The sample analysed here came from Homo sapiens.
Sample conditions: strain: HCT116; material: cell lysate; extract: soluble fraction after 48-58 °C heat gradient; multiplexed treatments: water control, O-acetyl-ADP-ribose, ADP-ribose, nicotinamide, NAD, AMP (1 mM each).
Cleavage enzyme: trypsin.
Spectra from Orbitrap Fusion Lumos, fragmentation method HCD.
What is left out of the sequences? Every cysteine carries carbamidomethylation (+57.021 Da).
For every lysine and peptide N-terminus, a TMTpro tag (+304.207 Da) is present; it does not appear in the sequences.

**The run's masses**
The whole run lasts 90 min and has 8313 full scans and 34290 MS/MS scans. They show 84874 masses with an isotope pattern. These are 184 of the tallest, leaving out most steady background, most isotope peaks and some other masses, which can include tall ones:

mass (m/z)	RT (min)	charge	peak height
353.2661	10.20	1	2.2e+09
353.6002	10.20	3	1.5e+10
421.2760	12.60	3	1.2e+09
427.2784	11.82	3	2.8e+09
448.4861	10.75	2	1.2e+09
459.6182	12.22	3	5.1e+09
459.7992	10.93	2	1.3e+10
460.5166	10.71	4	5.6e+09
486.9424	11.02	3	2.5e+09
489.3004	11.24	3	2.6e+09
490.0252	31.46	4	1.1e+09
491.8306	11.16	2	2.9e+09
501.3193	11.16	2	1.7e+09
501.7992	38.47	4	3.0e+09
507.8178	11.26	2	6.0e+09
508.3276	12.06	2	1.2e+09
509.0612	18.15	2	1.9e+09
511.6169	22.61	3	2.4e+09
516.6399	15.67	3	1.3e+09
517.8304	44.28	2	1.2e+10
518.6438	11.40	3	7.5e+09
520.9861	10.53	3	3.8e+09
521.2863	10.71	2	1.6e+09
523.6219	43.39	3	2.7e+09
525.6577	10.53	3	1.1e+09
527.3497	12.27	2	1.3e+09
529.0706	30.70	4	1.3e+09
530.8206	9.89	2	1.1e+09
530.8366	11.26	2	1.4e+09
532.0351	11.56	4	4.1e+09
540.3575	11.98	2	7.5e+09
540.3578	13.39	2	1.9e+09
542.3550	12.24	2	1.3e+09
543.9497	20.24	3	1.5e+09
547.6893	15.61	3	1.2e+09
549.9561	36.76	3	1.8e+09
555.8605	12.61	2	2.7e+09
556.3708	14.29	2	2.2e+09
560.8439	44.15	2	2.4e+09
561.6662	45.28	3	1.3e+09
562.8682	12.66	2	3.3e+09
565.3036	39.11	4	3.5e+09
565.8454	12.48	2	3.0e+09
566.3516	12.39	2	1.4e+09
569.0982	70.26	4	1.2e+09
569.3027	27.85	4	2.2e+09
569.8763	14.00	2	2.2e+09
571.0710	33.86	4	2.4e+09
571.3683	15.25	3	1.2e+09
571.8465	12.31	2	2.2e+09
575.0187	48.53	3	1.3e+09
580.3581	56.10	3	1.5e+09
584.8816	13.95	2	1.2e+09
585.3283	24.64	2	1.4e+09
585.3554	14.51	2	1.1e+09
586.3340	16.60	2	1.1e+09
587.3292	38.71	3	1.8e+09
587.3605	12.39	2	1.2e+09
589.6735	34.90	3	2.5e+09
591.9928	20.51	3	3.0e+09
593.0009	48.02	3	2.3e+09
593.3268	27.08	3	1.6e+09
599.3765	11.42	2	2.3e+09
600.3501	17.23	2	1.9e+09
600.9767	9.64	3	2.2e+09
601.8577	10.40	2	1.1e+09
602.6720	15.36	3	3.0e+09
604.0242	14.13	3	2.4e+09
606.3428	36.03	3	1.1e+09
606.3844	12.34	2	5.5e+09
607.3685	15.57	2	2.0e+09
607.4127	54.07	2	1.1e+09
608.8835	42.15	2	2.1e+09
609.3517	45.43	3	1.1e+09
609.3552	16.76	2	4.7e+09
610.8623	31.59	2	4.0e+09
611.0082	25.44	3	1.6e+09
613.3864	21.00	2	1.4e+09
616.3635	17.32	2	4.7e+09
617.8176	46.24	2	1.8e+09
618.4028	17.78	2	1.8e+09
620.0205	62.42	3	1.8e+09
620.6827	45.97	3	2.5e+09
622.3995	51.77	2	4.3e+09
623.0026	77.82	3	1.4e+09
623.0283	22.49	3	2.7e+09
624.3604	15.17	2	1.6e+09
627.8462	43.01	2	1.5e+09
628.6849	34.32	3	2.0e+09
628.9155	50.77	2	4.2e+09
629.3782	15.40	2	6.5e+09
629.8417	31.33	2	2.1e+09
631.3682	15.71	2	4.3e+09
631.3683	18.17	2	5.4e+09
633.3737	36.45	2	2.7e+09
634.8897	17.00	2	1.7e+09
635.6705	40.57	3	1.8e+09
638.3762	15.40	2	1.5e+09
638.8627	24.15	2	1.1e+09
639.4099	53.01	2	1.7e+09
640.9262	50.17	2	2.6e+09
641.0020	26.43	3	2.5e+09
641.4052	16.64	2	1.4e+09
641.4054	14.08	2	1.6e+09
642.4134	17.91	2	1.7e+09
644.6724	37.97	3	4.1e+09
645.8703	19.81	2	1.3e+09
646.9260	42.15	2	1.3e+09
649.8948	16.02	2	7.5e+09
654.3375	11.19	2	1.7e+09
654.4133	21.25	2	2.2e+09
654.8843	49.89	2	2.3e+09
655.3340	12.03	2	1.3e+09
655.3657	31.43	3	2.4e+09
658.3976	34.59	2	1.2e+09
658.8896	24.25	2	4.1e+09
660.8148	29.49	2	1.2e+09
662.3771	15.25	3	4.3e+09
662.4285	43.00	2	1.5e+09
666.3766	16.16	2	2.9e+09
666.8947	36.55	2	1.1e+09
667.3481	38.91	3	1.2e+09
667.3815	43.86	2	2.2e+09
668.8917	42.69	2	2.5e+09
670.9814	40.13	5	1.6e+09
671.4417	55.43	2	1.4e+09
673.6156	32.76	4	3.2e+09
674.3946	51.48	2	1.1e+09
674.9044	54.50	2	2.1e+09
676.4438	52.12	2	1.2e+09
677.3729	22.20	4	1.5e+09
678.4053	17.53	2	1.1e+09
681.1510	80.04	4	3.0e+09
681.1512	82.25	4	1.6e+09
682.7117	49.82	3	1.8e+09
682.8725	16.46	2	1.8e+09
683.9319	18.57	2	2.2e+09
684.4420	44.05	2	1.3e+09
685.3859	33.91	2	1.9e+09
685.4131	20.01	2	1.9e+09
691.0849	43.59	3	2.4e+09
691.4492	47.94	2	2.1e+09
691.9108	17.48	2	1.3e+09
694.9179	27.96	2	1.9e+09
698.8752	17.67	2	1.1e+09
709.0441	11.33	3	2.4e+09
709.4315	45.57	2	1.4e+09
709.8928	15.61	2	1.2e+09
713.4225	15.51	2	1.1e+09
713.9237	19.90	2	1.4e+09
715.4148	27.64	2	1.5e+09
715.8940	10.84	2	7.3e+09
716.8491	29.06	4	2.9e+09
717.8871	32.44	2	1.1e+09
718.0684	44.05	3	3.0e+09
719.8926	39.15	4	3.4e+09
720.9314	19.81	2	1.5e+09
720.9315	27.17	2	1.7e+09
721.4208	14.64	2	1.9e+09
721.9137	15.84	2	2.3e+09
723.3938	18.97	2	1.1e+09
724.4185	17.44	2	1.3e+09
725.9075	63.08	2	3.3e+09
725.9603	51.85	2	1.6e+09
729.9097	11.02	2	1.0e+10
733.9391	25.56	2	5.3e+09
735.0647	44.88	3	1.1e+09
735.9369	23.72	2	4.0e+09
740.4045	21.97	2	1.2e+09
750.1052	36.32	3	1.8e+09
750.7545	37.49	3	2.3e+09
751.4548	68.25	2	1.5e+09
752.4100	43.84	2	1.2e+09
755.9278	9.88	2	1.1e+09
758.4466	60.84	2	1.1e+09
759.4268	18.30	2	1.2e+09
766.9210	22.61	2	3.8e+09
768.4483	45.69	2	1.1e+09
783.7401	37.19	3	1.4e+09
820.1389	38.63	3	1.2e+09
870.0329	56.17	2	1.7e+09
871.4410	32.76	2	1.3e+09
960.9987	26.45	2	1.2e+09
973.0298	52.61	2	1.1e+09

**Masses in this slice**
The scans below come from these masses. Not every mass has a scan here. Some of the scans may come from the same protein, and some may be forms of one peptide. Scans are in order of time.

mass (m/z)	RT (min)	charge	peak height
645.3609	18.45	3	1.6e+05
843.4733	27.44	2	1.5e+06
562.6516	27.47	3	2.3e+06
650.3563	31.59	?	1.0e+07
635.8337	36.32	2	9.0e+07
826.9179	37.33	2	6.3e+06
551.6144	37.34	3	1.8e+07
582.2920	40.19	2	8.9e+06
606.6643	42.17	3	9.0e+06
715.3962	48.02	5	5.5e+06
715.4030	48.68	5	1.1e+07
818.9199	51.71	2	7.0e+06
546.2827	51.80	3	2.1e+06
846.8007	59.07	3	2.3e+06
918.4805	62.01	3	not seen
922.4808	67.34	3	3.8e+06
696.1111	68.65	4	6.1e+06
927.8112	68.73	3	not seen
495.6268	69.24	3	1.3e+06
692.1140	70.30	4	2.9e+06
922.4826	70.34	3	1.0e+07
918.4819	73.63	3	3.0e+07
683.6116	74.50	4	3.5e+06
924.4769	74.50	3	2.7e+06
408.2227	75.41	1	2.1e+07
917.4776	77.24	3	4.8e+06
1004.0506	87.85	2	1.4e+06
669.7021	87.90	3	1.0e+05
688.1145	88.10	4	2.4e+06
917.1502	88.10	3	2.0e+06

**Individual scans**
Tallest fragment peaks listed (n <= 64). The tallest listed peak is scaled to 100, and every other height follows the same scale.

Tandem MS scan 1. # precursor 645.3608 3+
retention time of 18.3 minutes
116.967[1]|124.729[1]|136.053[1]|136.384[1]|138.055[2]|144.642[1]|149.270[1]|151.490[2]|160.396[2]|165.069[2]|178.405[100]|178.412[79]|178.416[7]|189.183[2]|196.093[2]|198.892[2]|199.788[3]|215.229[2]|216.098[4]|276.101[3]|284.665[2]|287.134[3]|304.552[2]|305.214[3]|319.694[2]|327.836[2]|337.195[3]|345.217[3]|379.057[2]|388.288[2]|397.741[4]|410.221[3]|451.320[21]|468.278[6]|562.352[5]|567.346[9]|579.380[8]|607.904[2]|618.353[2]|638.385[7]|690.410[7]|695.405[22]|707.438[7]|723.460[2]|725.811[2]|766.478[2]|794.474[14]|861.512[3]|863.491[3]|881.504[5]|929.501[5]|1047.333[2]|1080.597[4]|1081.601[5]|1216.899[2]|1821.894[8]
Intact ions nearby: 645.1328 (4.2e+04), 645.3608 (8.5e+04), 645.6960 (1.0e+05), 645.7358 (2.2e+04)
Annotated peaks: 451.320 (y1) | 579.380 (y2) | 707.438 (y3) | 468.278 (b1) | 567.346 (b2) | 638.385 (b3) | 695.405 (b4) | 794.474 (b5) | 881.504 (b6) | 1080.597 (b8) | 562.352 (y2-NH3) | 690.410 (y3-NH3) | 861.512 (y5-CH4SO) | 863.491 (b6-H2O) | 766.478 (a5) | 287.134 (internal SQA) | 305.214 (cleaved tag)
Best candidate: YVAGVSQAM[Oxidation]QQK (confident, 99%)
From: Granule associated Rac and RHOG effector protein 1 (GARRE1, O15063)

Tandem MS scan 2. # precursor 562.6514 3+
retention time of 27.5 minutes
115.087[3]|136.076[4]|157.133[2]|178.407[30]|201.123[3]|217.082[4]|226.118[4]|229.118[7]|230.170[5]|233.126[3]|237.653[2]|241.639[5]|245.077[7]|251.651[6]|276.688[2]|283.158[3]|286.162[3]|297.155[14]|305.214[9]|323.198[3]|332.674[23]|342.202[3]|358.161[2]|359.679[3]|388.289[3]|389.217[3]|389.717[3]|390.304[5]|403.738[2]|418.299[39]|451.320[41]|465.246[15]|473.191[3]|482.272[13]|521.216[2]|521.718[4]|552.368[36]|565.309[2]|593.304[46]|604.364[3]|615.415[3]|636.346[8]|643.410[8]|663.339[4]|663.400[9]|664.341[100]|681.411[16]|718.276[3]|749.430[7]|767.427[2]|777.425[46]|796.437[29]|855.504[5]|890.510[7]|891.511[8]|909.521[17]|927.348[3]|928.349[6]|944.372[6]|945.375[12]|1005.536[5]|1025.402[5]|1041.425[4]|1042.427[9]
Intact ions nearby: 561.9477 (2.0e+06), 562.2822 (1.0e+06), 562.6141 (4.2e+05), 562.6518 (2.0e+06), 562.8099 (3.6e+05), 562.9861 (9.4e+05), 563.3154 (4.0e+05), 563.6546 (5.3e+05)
Annotated peaks: 451.320 (y1) | 552.368 (y2) | 276.688 (y2 2+) | 681.411 (y3) | 796.437 (y4) | 909.521 (y5) | 465.246 (b1) | 593.304 (b2) | 664.341 (b3) | 777.425 (b4) | 890.510 (b5) | 1005.536 (b6) | 663.400 (y3-H2O) | 389.717 (y4-H2O 2+) | 891.511 (y5-H2O) | 565.309 (a2) | 636.346 (a3) | 749.430 (a4) | 201.123 (internal LD-CO) | 217.082 (internal DE-CO) | 229.118 (internal LD) | 245.077 (internal DE) | 342.202 (internal ILD) | 358.161 (internal LDE) | 305.214 (cleaved tag)
Best candidate: CQAILDETK (confident, 99%)
From: Annexin A1 (ANXA1, P04083)

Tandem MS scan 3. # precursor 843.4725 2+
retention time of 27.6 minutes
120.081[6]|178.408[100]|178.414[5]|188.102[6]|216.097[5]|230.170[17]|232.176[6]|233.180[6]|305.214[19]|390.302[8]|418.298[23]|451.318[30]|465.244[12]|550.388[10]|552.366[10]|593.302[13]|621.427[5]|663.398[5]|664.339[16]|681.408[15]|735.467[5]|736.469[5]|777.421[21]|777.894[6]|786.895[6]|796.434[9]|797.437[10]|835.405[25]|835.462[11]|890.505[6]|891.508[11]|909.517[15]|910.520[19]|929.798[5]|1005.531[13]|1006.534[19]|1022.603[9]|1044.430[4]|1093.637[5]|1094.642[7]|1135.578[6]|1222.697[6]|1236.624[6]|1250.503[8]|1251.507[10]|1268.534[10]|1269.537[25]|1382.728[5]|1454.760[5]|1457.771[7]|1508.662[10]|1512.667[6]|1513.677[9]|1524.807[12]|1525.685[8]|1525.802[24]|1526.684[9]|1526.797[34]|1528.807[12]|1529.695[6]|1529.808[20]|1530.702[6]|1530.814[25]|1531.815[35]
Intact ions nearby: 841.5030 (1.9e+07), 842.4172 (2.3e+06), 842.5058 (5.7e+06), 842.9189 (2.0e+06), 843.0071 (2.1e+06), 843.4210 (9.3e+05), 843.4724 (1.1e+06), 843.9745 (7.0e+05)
Same neutral mass as scan 2, at another charge and at about the same time. Recurring here: that scan's b4, b5, b6, y1, y2, y3, y4 and y5.
Annotated peaks: 451.318 (y1) | 552.366 (y2) | 681.408 (y3) | 796.434 (y4) | 909.517 (y5) | 1022.603 (y6) | 1093.637 (y7) | 465.244 (b1) | 593.302 (b2) | 664.339 (b3) | 777.421 (b4) | 890.505 (b5) | 1005.531 (b6) | 663.398 (y3-H2O) | 891.508 (y5-H2O) | 305.214 (cleaved tag)
Best candidate: CQAILDETK (confident, 99%)
From: Annexin A1 (ANXA1, P04083)

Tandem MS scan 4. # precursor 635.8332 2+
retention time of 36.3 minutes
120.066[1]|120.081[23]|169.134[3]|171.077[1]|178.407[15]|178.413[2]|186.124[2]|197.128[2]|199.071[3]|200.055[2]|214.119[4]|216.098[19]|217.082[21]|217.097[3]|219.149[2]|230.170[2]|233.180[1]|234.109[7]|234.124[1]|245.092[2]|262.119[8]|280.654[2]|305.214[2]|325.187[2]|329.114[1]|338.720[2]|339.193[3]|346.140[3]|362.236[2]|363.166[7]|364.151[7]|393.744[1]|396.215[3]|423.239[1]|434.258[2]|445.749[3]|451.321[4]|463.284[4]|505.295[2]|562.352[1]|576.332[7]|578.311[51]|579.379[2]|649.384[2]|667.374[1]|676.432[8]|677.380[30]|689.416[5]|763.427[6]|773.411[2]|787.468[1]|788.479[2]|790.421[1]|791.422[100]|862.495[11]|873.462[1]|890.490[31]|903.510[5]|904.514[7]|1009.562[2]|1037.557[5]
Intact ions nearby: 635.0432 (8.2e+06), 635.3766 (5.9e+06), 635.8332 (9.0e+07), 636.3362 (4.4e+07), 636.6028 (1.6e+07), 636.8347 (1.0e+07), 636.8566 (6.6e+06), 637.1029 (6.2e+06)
Annotated peaks: 120.066 (y1) | 234.109 (y2) | 362.236 (b1) | 463.284 (b2) | 578.311 (b3) | 677.380 (b4) | 791.422 (b5) | 890.490 (b6) | 1037.557 (b7) | 216.098 (y2-H2O) | 217.082 (y2-NH3) | 363.166 (y3-H2O) | 364.151 (y3-NH3) | 773.411 (b5-H2O) | 873.462 (b6-NH3) | 649.384 (a4) | 763.427 (a5) | 862.495 (a6) | 1009.562 (a7) | 186.124 (internal VN-CO) | 214.119 (internal VN) | 234.124 (internal FN-CO) | 262.119 (internal FN) | 120.081 (imm(F)) | 305.214 (cleaved tag)
Best candidate: GTDVNVFNT (confident, 99%)
From: Annexin A1 (ANXA1, P04083)

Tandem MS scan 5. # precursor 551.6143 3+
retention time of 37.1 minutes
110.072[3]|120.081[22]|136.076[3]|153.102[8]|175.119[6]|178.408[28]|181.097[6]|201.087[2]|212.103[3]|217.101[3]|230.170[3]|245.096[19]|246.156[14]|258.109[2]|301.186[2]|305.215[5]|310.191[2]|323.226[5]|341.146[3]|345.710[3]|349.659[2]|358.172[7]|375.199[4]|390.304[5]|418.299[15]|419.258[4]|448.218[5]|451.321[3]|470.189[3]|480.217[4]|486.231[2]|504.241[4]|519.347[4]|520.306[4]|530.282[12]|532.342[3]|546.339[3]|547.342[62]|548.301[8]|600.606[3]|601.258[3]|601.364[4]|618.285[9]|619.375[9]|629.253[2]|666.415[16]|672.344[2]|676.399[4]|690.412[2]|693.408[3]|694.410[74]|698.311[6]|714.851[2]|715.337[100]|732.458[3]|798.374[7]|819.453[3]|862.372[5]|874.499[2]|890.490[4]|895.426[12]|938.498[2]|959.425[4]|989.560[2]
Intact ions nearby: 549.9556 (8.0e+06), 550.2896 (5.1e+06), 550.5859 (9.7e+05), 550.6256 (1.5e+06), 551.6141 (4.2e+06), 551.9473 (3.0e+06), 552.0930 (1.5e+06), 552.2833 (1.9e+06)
Annotated peaks: 175.119 (y1) | 246.156 (y2) | 375.199 (y3) | 504.241 (y4) | 618.285 (y5) | 715.337 (y6) | 358.172 (y6 2+) | 862.372 (y7) | 959.425 (y8) | 480.217 (y8 2+) | 418.299 (b1) | 547.342 (b2) | 694.410 (b3) | 938.498 (b5) | 486.231 (y4-H2O) | 601.258 (y5-NH3) | 698.311 (y6-NH3) | 349.659 (y6-NH3 2+) | 798.374 (y7-CH4SO) | 895.426 (y8-CH4SO) | 448.218 (y8-CH4SO 2+) | 676.399 (b3-H2O) | 874.499 (b5-CH4SO) | 390.304 (a1) | 519.347 (a2) | 666.415 (a3) | 530.282 (precursor-CH4SO 3+) | 201.087 (internal EA) | 212.103 (internal PN) | 217.101 (internal PM[Oxidation]-CO) | 245.096 (internal PM[Oxidation]) | 341.146 (internal PNE) | 470.189 (internal PNEE) | 120.081 (imm(F)) | 305.215 (cleaved tag)
Best candidate: IEFPM[Oxidation]PNEEAR (confident, 99%)
From: 26S proteasome regulatory subunit 6A (PSMC3, P17980)

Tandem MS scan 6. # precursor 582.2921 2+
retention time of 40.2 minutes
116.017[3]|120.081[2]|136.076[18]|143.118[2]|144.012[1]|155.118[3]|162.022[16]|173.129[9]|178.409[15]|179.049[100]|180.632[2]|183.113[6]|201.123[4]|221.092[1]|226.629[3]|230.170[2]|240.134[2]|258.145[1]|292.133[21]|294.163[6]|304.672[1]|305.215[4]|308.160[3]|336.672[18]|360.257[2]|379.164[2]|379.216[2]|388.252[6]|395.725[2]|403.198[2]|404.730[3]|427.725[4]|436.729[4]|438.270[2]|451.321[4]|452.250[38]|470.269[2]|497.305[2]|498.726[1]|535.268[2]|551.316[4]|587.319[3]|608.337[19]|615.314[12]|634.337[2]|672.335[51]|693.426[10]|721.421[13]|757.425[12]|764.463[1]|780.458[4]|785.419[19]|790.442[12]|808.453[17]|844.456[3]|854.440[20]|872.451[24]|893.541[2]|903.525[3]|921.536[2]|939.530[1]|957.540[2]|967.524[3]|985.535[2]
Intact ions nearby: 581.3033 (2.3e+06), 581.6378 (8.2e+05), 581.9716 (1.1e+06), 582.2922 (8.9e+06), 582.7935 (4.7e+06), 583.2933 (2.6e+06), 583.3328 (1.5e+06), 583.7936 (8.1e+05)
Annotated peaks: 179.049 (y1) | 292.133 (y2) | 379.164 (y3) | 452.250 (b1) | 615.314 (b2) | 672.335 (b3) | 785.419 (b4) | 872.451 (b5) | 985.535 (b6) | 551.316 (b2-CH4SO) | 608.337 (b3-CH4SO) | 721.421 (b4-CH4SO) | 808.453 (b5-CH4SO) | 854.440 (b5-H2O) | 921.536 (b6-CH4SO) | 967.524 (b6-H2O) | 587.319 (a2) | 757.425 (a4) | 844.456 (a5) | 957.540 (a6) | 173.129 (internal IS-CO) | 183.113 (internal IS-H2O) | 201.123 (internal IS) | 221.092 (internal YG) | 240.134 (internal GIS-H2O) | 258.145 (internal GIS) | 136.076 (imm(Y)) | 305.215 (cleaved tag)
Best candidate: M[Oxidation]YGISLC (confident, 99%)
From: Annexin A1 (ANXA1, P04083)

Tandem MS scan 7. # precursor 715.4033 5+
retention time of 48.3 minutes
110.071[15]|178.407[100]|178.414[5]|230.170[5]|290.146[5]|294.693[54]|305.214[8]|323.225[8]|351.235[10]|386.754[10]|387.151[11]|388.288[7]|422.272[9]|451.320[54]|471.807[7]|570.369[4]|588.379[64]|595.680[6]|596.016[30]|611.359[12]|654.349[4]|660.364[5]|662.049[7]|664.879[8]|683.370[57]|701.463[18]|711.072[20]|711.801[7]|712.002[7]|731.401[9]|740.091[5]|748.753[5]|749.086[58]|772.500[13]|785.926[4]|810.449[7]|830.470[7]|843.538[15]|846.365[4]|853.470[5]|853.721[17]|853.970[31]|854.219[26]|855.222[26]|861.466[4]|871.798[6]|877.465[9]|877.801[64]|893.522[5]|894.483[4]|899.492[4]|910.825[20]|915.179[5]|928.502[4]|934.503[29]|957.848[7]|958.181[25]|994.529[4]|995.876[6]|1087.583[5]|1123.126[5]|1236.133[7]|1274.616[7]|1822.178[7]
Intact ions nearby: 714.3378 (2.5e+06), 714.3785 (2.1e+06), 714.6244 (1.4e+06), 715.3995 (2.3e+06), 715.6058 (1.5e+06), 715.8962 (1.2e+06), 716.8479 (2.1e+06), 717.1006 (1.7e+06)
Annotated peaks: 451.320 (y1) | 588.379 (y2) | 294.693 (y2 2+) | 701.463 (y3) | 351.235 (y3 2+) | 772.500 (y4) | 386.754 (y4 2+) | 843.538 (y5) | 422.272 (y5 2+) | 471.807 (y6 2+) | 664.879 (y10 2+) | 894.483 (y14 2+) | 683.370 (y16 3+) | 570.369 (y2-H2O) | 387.151 (internal PSSD) | 110.071 (imm(H)) | 305.214 (cleaved tag)
Best candidate: SSKGGPGSAVSPYPTFNPSSDVAALHK with an M+2 precursor (probable, 90%)
From: Annexin A1 (ANXA1, P04083)

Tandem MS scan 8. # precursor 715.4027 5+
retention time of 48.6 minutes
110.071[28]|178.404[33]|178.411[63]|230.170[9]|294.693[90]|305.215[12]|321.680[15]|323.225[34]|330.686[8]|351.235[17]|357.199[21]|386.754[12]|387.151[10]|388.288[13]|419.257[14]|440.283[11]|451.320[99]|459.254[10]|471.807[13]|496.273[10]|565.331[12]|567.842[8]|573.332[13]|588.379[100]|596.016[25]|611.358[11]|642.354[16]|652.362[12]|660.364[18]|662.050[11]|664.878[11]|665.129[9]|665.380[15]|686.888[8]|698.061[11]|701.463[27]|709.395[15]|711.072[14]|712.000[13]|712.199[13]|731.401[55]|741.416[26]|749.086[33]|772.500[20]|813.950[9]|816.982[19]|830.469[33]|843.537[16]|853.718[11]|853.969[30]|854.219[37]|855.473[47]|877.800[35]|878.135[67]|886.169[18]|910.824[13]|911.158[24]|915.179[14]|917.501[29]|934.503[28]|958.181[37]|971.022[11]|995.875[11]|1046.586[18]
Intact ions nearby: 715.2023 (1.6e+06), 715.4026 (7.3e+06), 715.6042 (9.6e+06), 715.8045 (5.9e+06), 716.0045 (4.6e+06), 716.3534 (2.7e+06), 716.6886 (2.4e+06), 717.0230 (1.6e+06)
Annotated peaks: 451.320 (y1) | 588.379 (y2) | 294.693 (y2 2+) | 701.463 (y3) | 351.235 (y3 2+) | 772.500 (y4) | 386.754 (y4 2+) | 843.537 (y5) | 471.807 (y6 2+) | 664.878 (y10 2+) | 387.151 (internal PSSD) | 110.071 (imm(H)) | 305.215 (cleaved tag) | 665.380 (y10 2+ isotope)
Best candidate: SSKGGPGSAVSPYPTFNPSSDVAALHK with an M+2 precursor (probable, 85%); something else (unlikely, 15%)
From: Annexin A1 (ANXA1, P04083)

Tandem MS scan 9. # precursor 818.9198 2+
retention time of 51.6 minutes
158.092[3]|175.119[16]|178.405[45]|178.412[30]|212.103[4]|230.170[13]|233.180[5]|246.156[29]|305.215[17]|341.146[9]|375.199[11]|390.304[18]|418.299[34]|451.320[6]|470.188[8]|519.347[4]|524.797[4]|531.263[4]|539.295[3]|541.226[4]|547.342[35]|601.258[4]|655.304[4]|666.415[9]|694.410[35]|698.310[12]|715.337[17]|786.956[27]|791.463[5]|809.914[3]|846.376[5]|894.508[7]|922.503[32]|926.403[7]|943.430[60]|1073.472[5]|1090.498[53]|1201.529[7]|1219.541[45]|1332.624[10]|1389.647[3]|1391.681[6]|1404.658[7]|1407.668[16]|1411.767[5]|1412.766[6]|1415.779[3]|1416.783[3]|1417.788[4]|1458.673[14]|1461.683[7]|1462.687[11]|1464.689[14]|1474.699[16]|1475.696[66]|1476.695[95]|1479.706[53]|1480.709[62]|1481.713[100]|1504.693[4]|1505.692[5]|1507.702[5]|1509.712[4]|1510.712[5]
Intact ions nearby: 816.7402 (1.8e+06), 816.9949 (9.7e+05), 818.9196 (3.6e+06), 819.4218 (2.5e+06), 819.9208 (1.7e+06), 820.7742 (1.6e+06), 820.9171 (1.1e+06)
Compared with scan 5, this peptide measures about 16.00 Da lighter. Recurring here: scan 5's b1, b2, b3, y1, y2, y3 and y6. Shifted by that mass: that scan's b5 to 922.503, y7 to 846.376, y8 to 943.430.
Annotated peaks: 175.119 (y1) | 246.156 (y2) | 375.199 (y3) | 715.337 (y6) | 846.376 (y7) | 943.430 (y8) | 1090.498 (y9) | 1219.541 (y10) | 418.299 (b1) | 547.342 (b2) | 694.410 (b3) | 791.463 (b4) | 922.503 (b5) | 1391.681 (b9) | 158.092 (y1-NH3) | 601.258 (y5-NH3) | 698.310 (y6-NH3) | 926.403 (y8-NH3) | 1073.472 (y9-NH3) | 1201.529 (y10-H2O) | 390.304 (a1) | 519.347 (a2) | 666.415 (a3) | 894.508 (a5) | 809.914 (precursor-H2O 2+) | 341.146 (internal PNE) | 470.188 (internal PNEE) | 541.226 (internal PNEEA) | 305.215 (cleaved tag)
Best candidate: IEFPMPNEEAR (confident, 99%)
From: 26S proteasome regulatory subunit 6A (PSMC3, P17980)

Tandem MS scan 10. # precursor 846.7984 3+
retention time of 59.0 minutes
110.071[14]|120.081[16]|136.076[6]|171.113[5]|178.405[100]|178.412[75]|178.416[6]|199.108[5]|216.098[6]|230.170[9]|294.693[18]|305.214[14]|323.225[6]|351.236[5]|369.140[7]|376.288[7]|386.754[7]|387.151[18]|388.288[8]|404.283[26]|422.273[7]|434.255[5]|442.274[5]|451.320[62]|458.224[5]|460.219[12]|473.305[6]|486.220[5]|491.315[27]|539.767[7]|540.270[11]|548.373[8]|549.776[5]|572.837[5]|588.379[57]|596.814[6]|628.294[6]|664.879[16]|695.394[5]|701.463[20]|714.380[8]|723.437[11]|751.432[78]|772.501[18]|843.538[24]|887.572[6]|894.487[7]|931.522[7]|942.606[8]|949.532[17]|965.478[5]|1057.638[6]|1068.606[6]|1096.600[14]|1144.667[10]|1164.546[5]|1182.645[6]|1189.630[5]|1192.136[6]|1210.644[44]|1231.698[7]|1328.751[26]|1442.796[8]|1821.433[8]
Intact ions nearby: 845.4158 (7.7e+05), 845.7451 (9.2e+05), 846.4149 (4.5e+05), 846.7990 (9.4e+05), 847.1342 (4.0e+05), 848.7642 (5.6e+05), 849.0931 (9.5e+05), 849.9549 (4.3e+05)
Annotated peaks: 451.320 (y1) | 294.693 (y2 2+) | 701.463 (y3) | 351.236 (y3 2+) | 772.501 (y4) | 386.754 (y4 2+) | 843.538 (y5) | 422.273 (y5 2+) | 942.606 (y6) | 1057.638 (y7) | 1144.667 (y8) | 572.837 (y8 2+) | 1231.698 (y9) | 1328.751 (y10) | 664.879 (y10 2+) | 1442.796 (y11) | 894.487 (y14 2+) | 404.283 (b1) | 491.315 (b2) | 751.432 (b4) | 949.532 (b6) | 1096.600 (b7) | 1210.644 (b8) | 473.305 (b2-H2O) | 931.522 (b6-H2O) | 376.288 (a1) | 723.437 (a4) | 1068.606 (a7) | 1182.645 (a8) | 171.113 (internal VA) | 199.108 (internal PT) | 387.151 (internal PSSD) | 460.219 (internal PTFN) | 486.220 (internal PSSDV) | 110.071 (imm(H)) | 120.081 (imm(F)) | 136.076 (imm(Y)) | 305.214 (cleaved tag)
Best candidate: VSPYPTFNPSSDVAALHK (confident, 99%)
From: Annexin A1 (ANXA1, P04083)

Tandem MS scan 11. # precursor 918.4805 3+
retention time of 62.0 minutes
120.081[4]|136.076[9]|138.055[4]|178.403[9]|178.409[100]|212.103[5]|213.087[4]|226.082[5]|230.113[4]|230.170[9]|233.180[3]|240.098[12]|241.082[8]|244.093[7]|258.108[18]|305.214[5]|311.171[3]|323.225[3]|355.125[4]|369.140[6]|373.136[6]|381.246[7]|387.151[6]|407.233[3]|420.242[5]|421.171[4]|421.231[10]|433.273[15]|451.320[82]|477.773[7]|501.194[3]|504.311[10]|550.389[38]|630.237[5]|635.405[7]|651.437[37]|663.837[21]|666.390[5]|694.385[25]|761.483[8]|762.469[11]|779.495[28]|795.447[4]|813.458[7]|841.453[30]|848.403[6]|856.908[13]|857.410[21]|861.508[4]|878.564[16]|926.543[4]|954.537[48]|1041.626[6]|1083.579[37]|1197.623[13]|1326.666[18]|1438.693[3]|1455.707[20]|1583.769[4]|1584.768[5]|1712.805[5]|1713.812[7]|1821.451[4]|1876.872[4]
Annotated peaks: 451.320 (y1) | 550.389 (y2) | 651.437 (y3) | 779.495 (y4) | 878.564 (y5) | 1041.626 (y6) | 433.273 (b1) | 504.311 (b2) | 694.385 (b3) | 841.453 (b4) | 954.537 (b5) | 1083.579 (b6) | 1197.623 (b7) | 1326.666 (b8) | 1455.707 (b9) | 1583.769 (b10) | 1712.805 (b11) | 761.483 (y4-H2O) | 762.469 (y4-NH3) | 381.246 (y4-H2O 2+) | 1438.693 (b9-NH3) | 666.390 (a3) | 813.458 (a4) | 926.543 (a5) | 212.103 (internal QT-H2O) | 226.082 (internal EN-H2O) | 230.113 (internal QT) | 240.098 (internal EQ-H2O) | 244.093 (internal EN) | 258.108 (internal EQ) | 355.125 (internal ENE-H2O) | 369.140 (internal EEQ-H2O) | 373.136 (internal ENE) | 387.151 (internal EEQ) | 421.171 (internal QEY) | 501.194 (internal NEEQ) | 120.081 (imm(F)) | 136.076 (imm(Y)) | 305.214 (cleaved tag) | 1584.768 (b10 isotope) | 1713.812 (b11 isotope)
Best candidate: QAW[Trp->Kynurenin]FIENEEQEYVQTVK (probable, 90%)
From: Annexin A1 (ANXA1, P04083)

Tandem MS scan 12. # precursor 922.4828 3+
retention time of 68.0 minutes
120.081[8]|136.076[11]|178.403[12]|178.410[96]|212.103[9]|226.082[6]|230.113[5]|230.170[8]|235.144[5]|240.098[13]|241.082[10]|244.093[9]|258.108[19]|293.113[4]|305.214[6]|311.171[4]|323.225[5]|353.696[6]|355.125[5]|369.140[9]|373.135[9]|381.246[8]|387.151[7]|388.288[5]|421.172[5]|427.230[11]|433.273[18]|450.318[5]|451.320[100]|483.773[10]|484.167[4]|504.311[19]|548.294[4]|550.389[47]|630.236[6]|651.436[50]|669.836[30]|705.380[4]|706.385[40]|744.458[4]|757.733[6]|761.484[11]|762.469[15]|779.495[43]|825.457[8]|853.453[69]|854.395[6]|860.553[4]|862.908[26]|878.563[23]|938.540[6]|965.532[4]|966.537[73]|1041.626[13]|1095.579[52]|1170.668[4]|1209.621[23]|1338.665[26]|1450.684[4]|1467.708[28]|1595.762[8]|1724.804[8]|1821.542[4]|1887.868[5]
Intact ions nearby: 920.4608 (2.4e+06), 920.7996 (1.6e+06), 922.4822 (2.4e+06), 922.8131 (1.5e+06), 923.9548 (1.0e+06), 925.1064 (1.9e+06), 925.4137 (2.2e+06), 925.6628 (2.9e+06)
Relative to scan 11, the neutral mass is about 12.01 Da heavier. The peaks in common include scan 11's b1, b2, y1, y2, y3, y4, y5 and y6. Shifted by that mass: that scan's b3 to 706.385, b4 to 853.453, b5 to 966.537, b6 to 1095.579, b7 to 1209.621.
Annotated peaks: 451.320 (y1) | 550.389 (y2) | 651.436 (y3) | 779.495 (y4) | 878.563 (y5) | 1041.626 (y6) | 1170.668 (y7) | 433.273 (b1) | 504.311 (b2) | 706.385 (b3) | 853.453 (b4) | 966.537 (b5) | 1095.579 (b6) | 1209.621 (b7) | 1338.665 (b8) | 1467.708 (b9) | 1595.762 (b10) | 1724.804 (b11) | 1887.868 (b12) | 761.484 (y4-H2O) | 762.469 (y4-NH3) | 381.246 (y4-H2O 2+) | 860.553 (y5-H2O) | 705.380 (y9-H2O 2+) | 1450.684 (b9-NH3) | 825.457 (a4) | 938.540 (a5) | 212.103 (internal QT-H2O) | 226.082 (internal EN-H2O) | 230.113 (internal QT) | 240.098 (internal EQ-H2O) | 244.093 (internal EN) | 258.108 (internal EQ) | 293.113 (internal EY) | 355.125 (internal ENE-H2O) | 369.140 (internal EEQ-H2O) | 373.135 (internal ENE) | 387.151 (internal EEQ) | 421.172 (internal QEY) | 120.081 (imm(F)) | 136.076 (imm(Y)) | 305.214 (cleaved tag)
Best candidate: QAW[Oxidation]FIENEEQEYVQTVK (probable, 90%)
From: Annexin A1 (ANXA1, P04083)

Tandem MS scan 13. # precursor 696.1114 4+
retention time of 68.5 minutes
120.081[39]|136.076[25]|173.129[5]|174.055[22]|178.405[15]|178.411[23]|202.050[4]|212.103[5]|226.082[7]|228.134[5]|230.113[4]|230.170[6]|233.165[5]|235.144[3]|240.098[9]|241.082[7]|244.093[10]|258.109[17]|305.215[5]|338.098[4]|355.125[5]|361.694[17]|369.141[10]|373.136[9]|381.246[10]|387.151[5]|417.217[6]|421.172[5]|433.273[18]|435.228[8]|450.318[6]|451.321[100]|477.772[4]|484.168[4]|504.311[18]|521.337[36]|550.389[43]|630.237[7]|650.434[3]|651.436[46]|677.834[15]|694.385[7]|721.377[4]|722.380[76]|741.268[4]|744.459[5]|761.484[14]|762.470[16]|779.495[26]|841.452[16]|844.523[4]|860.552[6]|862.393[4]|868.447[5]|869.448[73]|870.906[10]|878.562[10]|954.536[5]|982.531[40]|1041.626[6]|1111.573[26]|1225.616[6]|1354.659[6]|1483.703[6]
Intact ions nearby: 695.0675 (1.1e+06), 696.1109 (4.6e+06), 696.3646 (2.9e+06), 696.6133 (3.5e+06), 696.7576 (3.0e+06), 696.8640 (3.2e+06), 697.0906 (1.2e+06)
Against scan 12, the neutral mass is about 15.99 Da heavier. Recurring here: that scan's b1, b2, y1, y2, y3, y4, y5 and y6. Moved by the same mass: that scan's b3 to 722.380, b4 to 869.448, b5 to 982.531, b6 to 1111.573, b7 to 1225.616.
Annotated peaks: 451.321 (y1) | 550.389 (y2) | 651.436 (y3) | 779.495 (y4) | 878.562 (y5) | 1041.626 (y6) | 433.273 (b1) | 504.311 (b2) | 722.380 (b3) | 869.448 (b4) | 982.531 (b5) | 1111.573 (b6) | 1225.616 (b7) | 1354.659 (b8) | 1483.703 (b9) | 761.484 (y4-H2O) | 762.470 (y4-NH3) | 381.246 (y4-H2O 2+) | 860.552 (y5-H2O) | 694.385 (a3) | 841.452 (a4) | 954.536 (a5) | 212.103 (internal QT-H2O) | 226.082 (internal EN-H2O) | 228.134 (internal VQ) | 230.113 (internal QT) | 240.098 (internal EQ-H2O) | 244.093 (internal EN) | 258.109 (internal EQ) | 355.125 (internal ENE-H2O) | 369.141 (internal EEQ-H2O) | 373.136 (internal ENE) | 387.151 (internal EEQ) | 421.172 (internal QEY) | 120.081 (imm(F)) | 136.076 (imm(Y)) | 305.215 (cleaved tag)
Best candidate: QAW[Dioxidation]FIENEEQEYVQTVK (probable, 90%)
From: Annexin A1 (ANXA1, P04083)

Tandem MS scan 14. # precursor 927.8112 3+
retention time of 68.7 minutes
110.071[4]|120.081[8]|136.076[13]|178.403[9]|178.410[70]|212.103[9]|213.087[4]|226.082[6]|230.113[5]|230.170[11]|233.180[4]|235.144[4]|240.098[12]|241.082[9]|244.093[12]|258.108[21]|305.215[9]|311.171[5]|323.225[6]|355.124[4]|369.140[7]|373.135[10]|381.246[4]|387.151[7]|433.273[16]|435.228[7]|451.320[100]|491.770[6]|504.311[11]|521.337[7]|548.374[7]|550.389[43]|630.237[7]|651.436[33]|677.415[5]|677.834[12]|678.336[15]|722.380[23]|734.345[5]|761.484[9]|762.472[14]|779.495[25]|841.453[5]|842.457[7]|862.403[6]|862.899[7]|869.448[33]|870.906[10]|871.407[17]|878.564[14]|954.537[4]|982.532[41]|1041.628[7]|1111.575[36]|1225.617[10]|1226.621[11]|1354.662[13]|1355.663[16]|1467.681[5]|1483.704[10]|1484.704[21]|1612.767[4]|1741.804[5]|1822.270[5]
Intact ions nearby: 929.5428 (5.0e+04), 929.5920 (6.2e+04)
The same neutral mass as scan 13, at another charge and at about the same time. Shared peaks include scan 13's b8, b9, y1, y2, y3, y4, y5 and y6.
Annotated peaks: 451.320 (y1) | 550.389 (y2) | 651.436 (y3) | 779.495 (y4) | 878.564 (y5) | 1041.628 (y6) | 433.273 (b1) | 504.311 (b2) | 722.380 (b3) | 869.448 (b4) | 982.532 (b5) | 1111.575 (b6) | 1225.617 (b7) | 1354.662 (b8) | 1483.704 (b9) | 761.484 (y4-H2O) | 762.472 (y4-NH3) | 381.246 (y4-H2O 2+) | 841.453 (a4) | 954.537 (a5) | 212.103 (internal QT-H2O) | 226.082 (internal EN-H2O) | 230.113 (internal QT) | 240.098 (internal EQ-H2O) | 244.093 (internal EN) | 258.108 (internal EQ) | 355.124 (internal ENE-H2O) | 369.140 (internal EEQ-H2O) | 373.135 (internal ENE) | 387.151 (internal EEQ) | 120.081 (imm(F)) | 136.076 (imm(Y)) | 305.215 (cleaved tag) | 1226.621 (b7 isotope) | 1355.663 (b8 isotope)
Best candidate: QAW[Dioxidation]FIENEEQEYVQTVK (probable, 90%)
From: Annexin A1 (ANXA1, P04083)

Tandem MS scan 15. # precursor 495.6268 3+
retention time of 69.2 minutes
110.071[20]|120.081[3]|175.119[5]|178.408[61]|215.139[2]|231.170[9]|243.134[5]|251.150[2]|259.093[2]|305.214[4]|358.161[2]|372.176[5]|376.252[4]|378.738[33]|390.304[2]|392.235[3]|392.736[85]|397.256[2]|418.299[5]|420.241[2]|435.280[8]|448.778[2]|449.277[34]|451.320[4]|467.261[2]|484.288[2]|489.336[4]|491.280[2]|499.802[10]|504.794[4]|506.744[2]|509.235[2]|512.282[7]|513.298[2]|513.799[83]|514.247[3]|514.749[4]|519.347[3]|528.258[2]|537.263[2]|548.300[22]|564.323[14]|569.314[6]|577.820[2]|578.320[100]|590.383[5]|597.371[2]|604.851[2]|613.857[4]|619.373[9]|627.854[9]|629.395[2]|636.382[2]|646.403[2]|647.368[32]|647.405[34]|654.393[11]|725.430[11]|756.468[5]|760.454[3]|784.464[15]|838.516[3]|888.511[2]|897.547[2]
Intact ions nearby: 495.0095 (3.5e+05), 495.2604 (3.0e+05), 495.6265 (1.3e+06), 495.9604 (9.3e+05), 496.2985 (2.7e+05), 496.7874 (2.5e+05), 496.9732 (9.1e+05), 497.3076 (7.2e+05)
Annotated peaks: 231.170 (y2) | 376.252 (b1) | 489.336 (b2) | 590.383 (b3) | 647.405 (b4) | 784.464 (b5) | 392.736 (b5 2+) | 897.547 (b6) | 449.277 (b6 2+) | 513.799 (b7 2+) | 578.320 (b8 2+) | 627.854 (b9 2+) | 629.395 (b4-H2O) | 504.794 (b7-H2O 2+) | 569.314 (b8-H2O 2+) | 756.468 (a5) | 215.139 (internal LT) | 243.134 (internal LE) | 251.150 (internal HL) | 259.093 (internal EE) | 358.161 (internal EEV) | 372.176 (internal LEE) | 509.235 (internal HLEE) | 110.071 (imm(H)) | 305.214 (cleaved tag)
Best candidate: ALTGHLEEVVL (confident, 99%)
From: Annexin A1 (ANXA1, P04083)

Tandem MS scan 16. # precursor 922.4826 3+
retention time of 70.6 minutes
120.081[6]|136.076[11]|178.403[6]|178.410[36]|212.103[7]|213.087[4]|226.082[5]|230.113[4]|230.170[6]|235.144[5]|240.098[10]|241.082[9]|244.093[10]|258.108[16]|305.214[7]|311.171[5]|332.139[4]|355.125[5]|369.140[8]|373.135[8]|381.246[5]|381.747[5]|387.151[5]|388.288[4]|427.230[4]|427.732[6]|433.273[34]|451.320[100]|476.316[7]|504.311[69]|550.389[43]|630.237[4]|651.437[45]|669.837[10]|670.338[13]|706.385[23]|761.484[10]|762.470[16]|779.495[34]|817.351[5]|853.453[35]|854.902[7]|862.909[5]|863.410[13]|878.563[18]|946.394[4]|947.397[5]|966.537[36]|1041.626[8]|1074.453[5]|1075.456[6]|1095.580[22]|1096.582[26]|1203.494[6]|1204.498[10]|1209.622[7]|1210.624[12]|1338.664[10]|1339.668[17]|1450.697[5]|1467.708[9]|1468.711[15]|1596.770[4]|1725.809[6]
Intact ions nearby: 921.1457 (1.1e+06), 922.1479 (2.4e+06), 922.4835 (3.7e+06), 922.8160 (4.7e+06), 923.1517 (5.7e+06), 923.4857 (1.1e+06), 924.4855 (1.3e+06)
The same precursor as scan 12, but 3 min later. Recurring here: that scan's b8, b9, y1, y2, y3, y4, y5 and y6.
Annotated peaks: 451.320 (y1) | 550.389 (y2) | 651.437 (y3) | 779.495 (y4) | 878.563 (y5) | 1041.626 (y6) | 433.273 (b1) | 504.311 (b2) | 706.385 (b3) | 853.453 (b4) | 966.537 (b5) | 1095.580 (b6) | 1209.622 (b7) | 1338.664 (b8) | 1467.708 (b9) | 761.484 (y4-H2O) | 762.470 (y4-NH3) | 381.246 (y4-H2O 2+) | 476.316 (a2) | 212.103 (internal QT-H2O) | 226.082 (internal EN-H2O) | 230.113 (internal QT) | 240.098 (internal EQ-H2O) | 244.093 (internal EN) | 258.108 (internal EQ) | 355.125 (internal ENE-H2O) | 369.140 (internal EEQ-H2O) | 373.135 (internal ENE) | 387.151 (internal EEQ) | 120.081 (imm(F)) | 136.076 (imm(Y)) | 305.214 (cleaved tag) | 1096.582 (b6 isotope) | 1468.711 (b9 isotope)
Best candidate: QAW[Oxidation]FIENEEQEYVQTVK (probable, 90%)
From: Annexin A1 (ANXA1, P04083)

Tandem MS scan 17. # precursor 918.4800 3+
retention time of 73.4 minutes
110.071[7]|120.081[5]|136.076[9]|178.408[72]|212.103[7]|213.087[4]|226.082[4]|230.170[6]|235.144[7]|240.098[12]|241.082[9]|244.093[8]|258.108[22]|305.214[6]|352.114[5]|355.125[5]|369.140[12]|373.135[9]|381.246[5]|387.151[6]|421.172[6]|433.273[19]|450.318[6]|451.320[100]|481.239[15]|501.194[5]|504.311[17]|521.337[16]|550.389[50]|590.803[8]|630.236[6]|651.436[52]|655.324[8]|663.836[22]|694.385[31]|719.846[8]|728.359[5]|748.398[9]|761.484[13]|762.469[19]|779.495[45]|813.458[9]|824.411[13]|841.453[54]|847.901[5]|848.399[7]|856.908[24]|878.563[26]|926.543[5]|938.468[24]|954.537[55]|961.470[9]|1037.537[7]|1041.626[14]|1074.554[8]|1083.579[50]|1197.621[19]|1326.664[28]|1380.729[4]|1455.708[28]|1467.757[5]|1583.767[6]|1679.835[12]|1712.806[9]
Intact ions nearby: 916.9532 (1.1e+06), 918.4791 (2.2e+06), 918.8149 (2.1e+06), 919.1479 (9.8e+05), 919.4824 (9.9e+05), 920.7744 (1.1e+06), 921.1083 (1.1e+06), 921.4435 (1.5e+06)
The same precursor as scan 11, but 11 min later. Recurring here: that scan's b10, b11, y1, y2, y3, y4, y5 and y6.
Annotated peaks: 451.320 (y1) | 550.389 (y2) | 651.436 (y3) | 779.495 (y4) | 878.563 (y5) | 1041.626 (y6) | 433.273 (b1) | 504.311 (b2) | 694.385 (b3) | 841.453 (b4) | 954.537 (b5) | 1083.579 (b6) | 1197.621 (b7) | 1326.664 (b8) | 1455.708 (b9) | 1583.767 (b10) | 1712.806 (b11) | 761.484 (y4-H2O) | 762.469 (y4-NH3) | 381.246 (y4-H2O 2+) | 813.458 (a4) | 926.543 (a5) | 226.082 (internal EN-H2O) | 240.098 (internal EQ-H2O) | 244.093 (internal EN) | 258.108 (internal EQ) | 355.125 (internal ENE-H2O) | 369.140 (internal EEQ-H2O) | 373.135 (internal ENE) | 387.151 (internal EEQ) | 421.172 (internal QEY) | 501.194 (internal NEEQ) | 120.081 (imm(F)) | 136.076 (imm(Y)) | 305.214 (cleaved tag)
Best candidate: QAW[Trp->Kynurenin]FIENEEQEYVQTVK (probable, 90%)
From: Annexin A1 (ANXA1, P04083)

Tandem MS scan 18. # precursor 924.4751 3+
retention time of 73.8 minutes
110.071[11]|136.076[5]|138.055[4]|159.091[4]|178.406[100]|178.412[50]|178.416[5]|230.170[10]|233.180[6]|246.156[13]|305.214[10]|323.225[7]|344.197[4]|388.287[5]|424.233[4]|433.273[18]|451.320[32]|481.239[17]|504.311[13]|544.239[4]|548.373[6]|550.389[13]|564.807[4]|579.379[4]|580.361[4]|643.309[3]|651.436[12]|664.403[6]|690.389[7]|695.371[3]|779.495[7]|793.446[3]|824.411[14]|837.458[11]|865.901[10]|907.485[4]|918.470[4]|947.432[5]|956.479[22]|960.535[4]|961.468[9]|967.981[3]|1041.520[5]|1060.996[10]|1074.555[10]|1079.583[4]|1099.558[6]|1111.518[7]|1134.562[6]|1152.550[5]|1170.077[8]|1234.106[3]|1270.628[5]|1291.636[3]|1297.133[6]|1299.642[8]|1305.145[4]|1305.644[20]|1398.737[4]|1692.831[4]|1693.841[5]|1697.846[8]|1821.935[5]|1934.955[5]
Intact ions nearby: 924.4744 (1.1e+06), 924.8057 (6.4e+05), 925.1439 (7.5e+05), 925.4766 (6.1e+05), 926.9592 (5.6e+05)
Relative to scan 12, the neutral mass is about 5.98 Da heavier. The peaks in common include scan 12's b1, b2, y1, y2, y3 and y4.
Annotated peaks: 451.320 (y1) | 550.389 (y2) | 651.436 (y3) | 779.495 (y4) | 1692.831 (y11) | 1934.955 (y13) | 967.981 (y13 2+) | 1041.520 (y14 2+) | 1134.562 (y15 2+) | 1170.077 (y16 2+) | 433.273 (b1) | 504.311 (b2) | 690.389 (b3) | 837.458 (b4) | 1079.583 (b6) | 1305.644 (b8-NH3) | 918.470 (precursor-H2O 3+) | 136.076 (imm(Y)) | 159.091 (imm(W)) | 305.214 (cleaved tag) | 1693.841 (y11 isotope)
Best candidate: QAWFIENEEQEYVQTVK with a sodium ion in place of a proton (+21.982 Da); the site is not settled (probable, 90%)
From: Annexin A1 (ANXA1, P04083)

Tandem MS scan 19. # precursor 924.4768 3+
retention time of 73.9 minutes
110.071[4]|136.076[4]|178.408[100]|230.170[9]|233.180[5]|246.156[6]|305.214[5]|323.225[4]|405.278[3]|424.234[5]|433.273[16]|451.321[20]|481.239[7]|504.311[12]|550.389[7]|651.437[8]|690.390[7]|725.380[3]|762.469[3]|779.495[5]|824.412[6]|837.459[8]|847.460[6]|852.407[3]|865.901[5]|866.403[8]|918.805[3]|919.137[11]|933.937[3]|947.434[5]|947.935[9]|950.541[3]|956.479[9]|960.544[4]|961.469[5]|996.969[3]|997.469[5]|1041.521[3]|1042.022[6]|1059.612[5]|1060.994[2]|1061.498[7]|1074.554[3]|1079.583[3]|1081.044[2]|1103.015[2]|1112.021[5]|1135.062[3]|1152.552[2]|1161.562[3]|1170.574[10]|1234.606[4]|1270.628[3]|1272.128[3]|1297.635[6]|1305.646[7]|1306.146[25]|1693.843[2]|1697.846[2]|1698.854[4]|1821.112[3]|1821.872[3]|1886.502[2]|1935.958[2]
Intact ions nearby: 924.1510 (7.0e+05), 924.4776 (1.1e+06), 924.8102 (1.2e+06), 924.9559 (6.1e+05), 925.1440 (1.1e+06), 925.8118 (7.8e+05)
Same precursor as scan 18 and at about the same time. Shared peaks include scan 18's b3, b4, b6, y1, y2, y3, y4 and y14 2+.
Annotated peaks: 451.321 (y1) | 550.389 (y2) | 651.437 (y3) | 779.495 (y4) | 725.380 (y9 2+) | 1821.872 (y12) | 1041.521 (y14 2+) | 433.273 (b1) | 504.311 (b2) | 690.390 (b3) | 837.459 (b4) | 950.541 (b5) | 1079.583 (b6) | 762.469 (y4-NH3) | 1161.562 (y16-NH3 2+) | 1305.646 (b8-NH3) | 405.278 (a1) | 918.805 (precursor-NH3 3+) | 136.076 (imm(Y)) | 305.214 (cleaved tag) | 1042.022 (y14 2+ isotope)
Best candidate: QAWFIENEEQEYVQTVK and a sodium ion in place of a proton (+21.982 Da), position not fixed by the fragments (probable, 90%)
From: Annexin A1 (ANXA1, P04083)

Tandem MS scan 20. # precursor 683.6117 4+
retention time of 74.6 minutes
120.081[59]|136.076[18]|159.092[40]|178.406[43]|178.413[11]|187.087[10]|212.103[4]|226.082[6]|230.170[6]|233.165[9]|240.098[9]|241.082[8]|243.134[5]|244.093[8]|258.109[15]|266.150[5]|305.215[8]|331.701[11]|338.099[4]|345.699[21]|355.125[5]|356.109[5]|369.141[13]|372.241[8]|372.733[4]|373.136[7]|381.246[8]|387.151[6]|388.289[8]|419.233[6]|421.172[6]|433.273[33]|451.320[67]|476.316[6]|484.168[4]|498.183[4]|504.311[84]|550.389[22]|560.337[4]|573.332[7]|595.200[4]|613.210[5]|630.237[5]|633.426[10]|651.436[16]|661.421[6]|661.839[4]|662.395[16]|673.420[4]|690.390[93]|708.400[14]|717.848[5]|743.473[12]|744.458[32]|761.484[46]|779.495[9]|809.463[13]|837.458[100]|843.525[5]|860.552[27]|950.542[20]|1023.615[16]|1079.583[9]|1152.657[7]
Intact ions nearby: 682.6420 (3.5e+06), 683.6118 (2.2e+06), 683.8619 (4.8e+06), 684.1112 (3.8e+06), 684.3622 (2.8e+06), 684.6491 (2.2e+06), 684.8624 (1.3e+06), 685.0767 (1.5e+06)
Annotated peaks: none
Best candidate: unassigned

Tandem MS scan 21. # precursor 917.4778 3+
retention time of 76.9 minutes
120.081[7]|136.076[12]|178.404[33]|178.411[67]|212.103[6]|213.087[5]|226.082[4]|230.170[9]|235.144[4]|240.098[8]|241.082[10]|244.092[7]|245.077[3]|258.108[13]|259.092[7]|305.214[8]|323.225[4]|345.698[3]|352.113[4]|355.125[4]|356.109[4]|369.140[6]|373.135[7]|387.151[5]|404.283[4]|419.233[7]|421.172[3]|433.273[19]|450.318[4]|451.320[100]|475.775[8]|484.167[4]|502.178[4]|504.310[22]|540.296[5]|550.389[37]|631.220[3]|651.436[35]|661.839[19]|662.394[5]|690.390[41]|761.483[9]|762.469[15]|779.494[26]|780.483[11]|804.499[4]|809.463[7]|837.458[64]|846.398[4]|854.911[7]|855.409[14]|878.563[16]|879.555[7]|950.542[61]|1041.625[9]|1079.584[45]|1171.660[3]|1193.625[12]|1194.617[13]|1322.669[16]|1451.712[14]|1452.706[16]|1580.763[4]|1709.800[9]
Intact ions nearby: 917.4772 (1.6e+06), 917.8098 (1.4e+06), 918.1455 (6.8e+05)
Against scan 17, this peptide measures about 3.01 Da lighter. The peaks in common include scan 17's b1, b2, y1, y2, y3, y4, y5 and y6. Shifted by that mass: that scan's b10 to 1580.763, b11 to 1709.800.
Annotated peaks: 451.320 (y1) | 550.389 (y2) | 651.436 (y3) | 779.494 (y4) | 878.563 (y5) | 1041.625 (y6) | 433.273 (b1) | 504.310 (b2) | 690.390 (b3) | 837.458 (b4) | 950.542 (b5) | 1079.584 (b6) | 1193.625 (b7) | 1322.669 (b8) | 1451.712 (b9) | 1580.763 (b10) | 1709.800 (b11) | 761.483 (y4-H2O) | 762.469 (y4-NH3) | 662.394 (a3) | 809.463 (a4) | 226.082 (internal EN-H2O) | 241.082 (internal EE-H2O) | 244.092 (internal EN) | 259.092 (internal EE) | 355.125 (internal ENE-H2O) | 373.135 (internal ENE) | 502.178 (internal ENEE) | 120.081 (imm(F)) | 136.076 (imm(Y)) | 305.214 (cleaved tag) | 1452.706 (b9 isotope)
Best candidate: QAWFIENEEQ[Deamidated]EYVQTVK (probable, 95%)
From: Annexin A1 (ANXA1, P04083)

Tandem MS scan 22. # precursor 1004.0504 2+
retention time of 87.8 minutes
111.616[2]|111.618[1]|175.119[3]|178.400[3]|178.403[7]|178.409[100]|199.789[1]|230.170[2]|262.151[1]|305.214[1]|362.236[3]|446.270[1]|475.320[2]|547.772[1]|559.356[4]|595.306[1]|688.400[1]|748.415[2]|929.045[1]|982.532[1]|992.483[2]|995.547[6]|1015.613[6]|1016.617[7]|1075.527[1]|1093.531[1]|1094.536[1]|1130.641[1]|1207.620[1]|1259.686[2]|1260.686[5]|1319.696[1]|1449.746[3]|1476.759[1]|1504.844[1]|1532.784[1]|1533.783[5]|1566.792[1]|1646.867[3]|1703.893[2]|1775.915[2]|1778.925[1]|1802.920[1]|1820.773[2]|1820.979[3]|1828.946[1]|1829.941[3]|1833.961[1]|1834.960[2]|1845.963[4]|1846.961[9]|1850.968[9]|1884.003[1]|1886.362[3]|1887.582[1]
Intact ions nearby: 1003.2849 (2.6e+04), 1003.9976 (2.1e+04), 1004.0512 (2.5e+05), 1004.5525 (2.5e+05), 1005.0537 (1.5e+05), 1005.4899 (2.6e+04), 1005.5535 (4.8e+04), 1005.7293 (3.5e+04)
Annotated peaks: 175.119 (y1) | 262.151 (y2) | 446.270 (y4) | 559.356 (y5) | 688.400 (y6) | 1015.613 (y9) | 1130.641 (y10) | 1259.686 (y11) | 1532.784 (y14) | 362.236 (b1) | 475.320 (b2) | 748.415 (b5) | 992.483 (b7) | 1093.531 (b8) | 1319.696 (b10) | 1075.527 (b8-H2O) | 305.214 (cleaved tag) | 1016.617 (y9 isotope) | 1094.536 (b8 isotope)
Best candidate: GLGTDEDTLIEILASR (confident, 99%)
From: Annexin A1 (ANXA1, P04083)

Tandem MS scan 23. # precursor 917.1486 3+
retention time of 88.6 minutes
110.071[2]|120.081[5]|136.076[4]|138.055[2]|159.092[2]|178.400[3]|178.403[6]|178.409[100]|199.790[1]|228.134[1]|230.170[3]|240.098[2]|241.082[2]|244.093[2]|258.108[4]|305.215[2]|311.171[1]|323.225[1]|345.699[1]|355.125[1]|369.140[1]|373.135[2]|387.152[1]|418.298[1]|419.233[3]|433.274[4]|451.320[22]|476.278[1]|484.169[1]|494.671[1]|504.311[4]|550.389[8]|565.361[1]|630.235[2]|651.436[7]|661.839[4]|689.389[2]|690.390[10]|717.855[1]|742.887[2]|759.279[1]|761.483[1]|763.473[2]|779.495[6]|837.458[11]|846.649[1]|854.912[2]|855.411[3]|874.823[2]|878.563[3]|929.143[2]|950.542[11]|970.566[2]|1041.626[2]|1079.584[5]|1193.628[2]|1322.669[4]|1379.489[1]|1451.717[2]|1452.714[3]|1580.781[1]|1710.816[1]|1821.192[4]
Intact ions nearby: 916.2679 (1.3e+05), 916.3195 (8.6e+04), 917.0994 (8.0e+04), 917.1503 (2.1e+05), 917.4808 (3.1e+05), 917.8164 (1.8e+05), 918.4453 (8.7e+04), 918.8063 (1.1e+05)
Compared with scan 21, this peptide measures about 0.99 Da lighter. The peaks in common include scan 21's b8, b9, y1, y2, y3, y4, y5 and y6.
Annotated peaks: 451.320 (y1) | 550.389 (y2) | 651.436 (y3) | 779.495 (y4) | 878.563 (y5) | 1041.626 (y6) | 433.274 (b1) | 504.311 (b2) | 690.390 (b3) | 837.458 (b4) | 950.542 (b5) | 1079.584 (b6) | 1193.628 (b7) | 1322.669 (b8) | 1451.717 (b9) | 761.483 (y4-H2O) | 355.125 (internal ENE-H2O) | 369.140 (internal EEQ-H2O) | 373.135 (internal ENE) | 387.152 (internal EEQ) | 120.081 (imm(F)) | 136.076 (imm(Y)) | 159.092 (imm(W)) | 305.215 (cleaved tag) | 1452.714 (b9 isotope)
Best candidate: QAWFIENEEQEYVQTVK (confident, 99%)
From: Annexin A1 (ANXA1, P04083)

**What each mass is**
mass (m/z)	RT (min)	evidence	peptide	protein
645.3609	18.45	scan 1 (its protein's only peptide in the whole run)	YVAGVSQAM[Oxidation]QQK	GARRE1 (rests on one peptide)
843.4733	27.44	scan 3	CQAILDETK	ANXA1
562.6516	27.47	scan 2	CQAILDETK	ANXA1
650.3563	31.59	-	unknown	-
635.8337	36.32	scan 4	GTDVNVFNT	ANXA1
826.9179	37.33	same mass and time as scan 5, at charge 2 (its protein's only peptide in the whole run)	IEFPM[Oxidation]PNEEAR	PSMC3 (rests on one peptide)
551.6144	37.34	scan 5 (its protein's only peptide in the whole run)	IEFPM[Oxidation]PNEEAR	PSMC3 (rests on one peptide)
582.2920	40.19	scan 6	M[Oxidation]YGISLC	ANXA1
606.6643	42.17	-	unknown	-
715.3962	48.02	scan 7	SSKGGPGSAVSPYPTFNPSSDVAALHK with an M+2 precursor	ANXA1
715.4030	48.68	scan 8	SSKGGPGSAVSPYPTFNPSSDVAALHK with an M+2 precursor	ANXA1
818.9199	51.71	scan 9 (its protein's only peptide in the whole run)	IEFPMPNEEAR	PSMC3 (rests on one peptide)
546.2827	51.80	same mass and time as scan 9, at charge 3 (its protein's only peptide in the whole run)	IEFPMPNEEAR	PSMC3 (rests on one peptide)
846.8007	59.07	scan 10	VSPYPTFNPSSDVAALHK	ANXA1
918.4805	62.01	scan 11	QAW[Trp->Kynurenin]FIENEEQEYVQTVK	ANXA1
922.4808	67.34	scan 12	QAW[Oxidation]FIENEEQEYVQTVK	ANXA1
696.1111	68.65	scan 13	QAW[Dioxidation]FIENEEQEYVQTVK	ANXA1
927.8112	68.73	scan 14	QAW[Dioxidation]FIENEEQEYVQTVK	ANXA1
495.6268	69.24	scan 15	ALTGHLEEVVL	ANXA1
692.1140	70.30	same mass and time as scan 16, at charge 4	QAW[Oxidation]FIENEEQEYVQTVK	ANXA1
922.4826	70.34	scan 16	QAW[Oxidation]FIENEEQEYVQTVK	ANXA1
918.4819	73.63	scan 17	QAW[Trp->Kynurenin]FIENEEQEYVQTVK	ANXA1
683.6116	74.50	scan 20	unknown	-
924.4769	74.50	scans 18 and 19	QAWFIENEEQEYVQTVK with a sodium ion in place of a proton (+21.982 Da) (unlocalised)	ANXA1
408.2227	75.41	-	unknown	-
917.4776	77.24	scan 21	QAWFIENEEQ[Deamidated]EYVQTVK	ANXA1
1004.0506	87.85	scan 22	GLGTDEDTLIEILASR	ANXA1
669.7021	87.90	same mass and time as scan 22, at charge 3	GLGTDEDTLIEILASR	ANXA1
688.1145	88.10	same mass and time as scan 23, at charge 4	QAWFIENEEQEYVQTVK	ANXA1
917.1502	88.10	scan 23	QAWFIENEEQEYVQTVK	ANXA1

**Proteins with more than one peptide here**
- Scans 2, 3, 4, 6, 7, 8, 10, 11, 12, 13, 14, 15, 16, 17, 18, 19, 21, 22 and 23: 8 peptides of Annexin A1 (ANXA1, P04083). These scans cover residues 10-53, 99-109, 129-144, 215-223 and 318-332 of its 346 residues.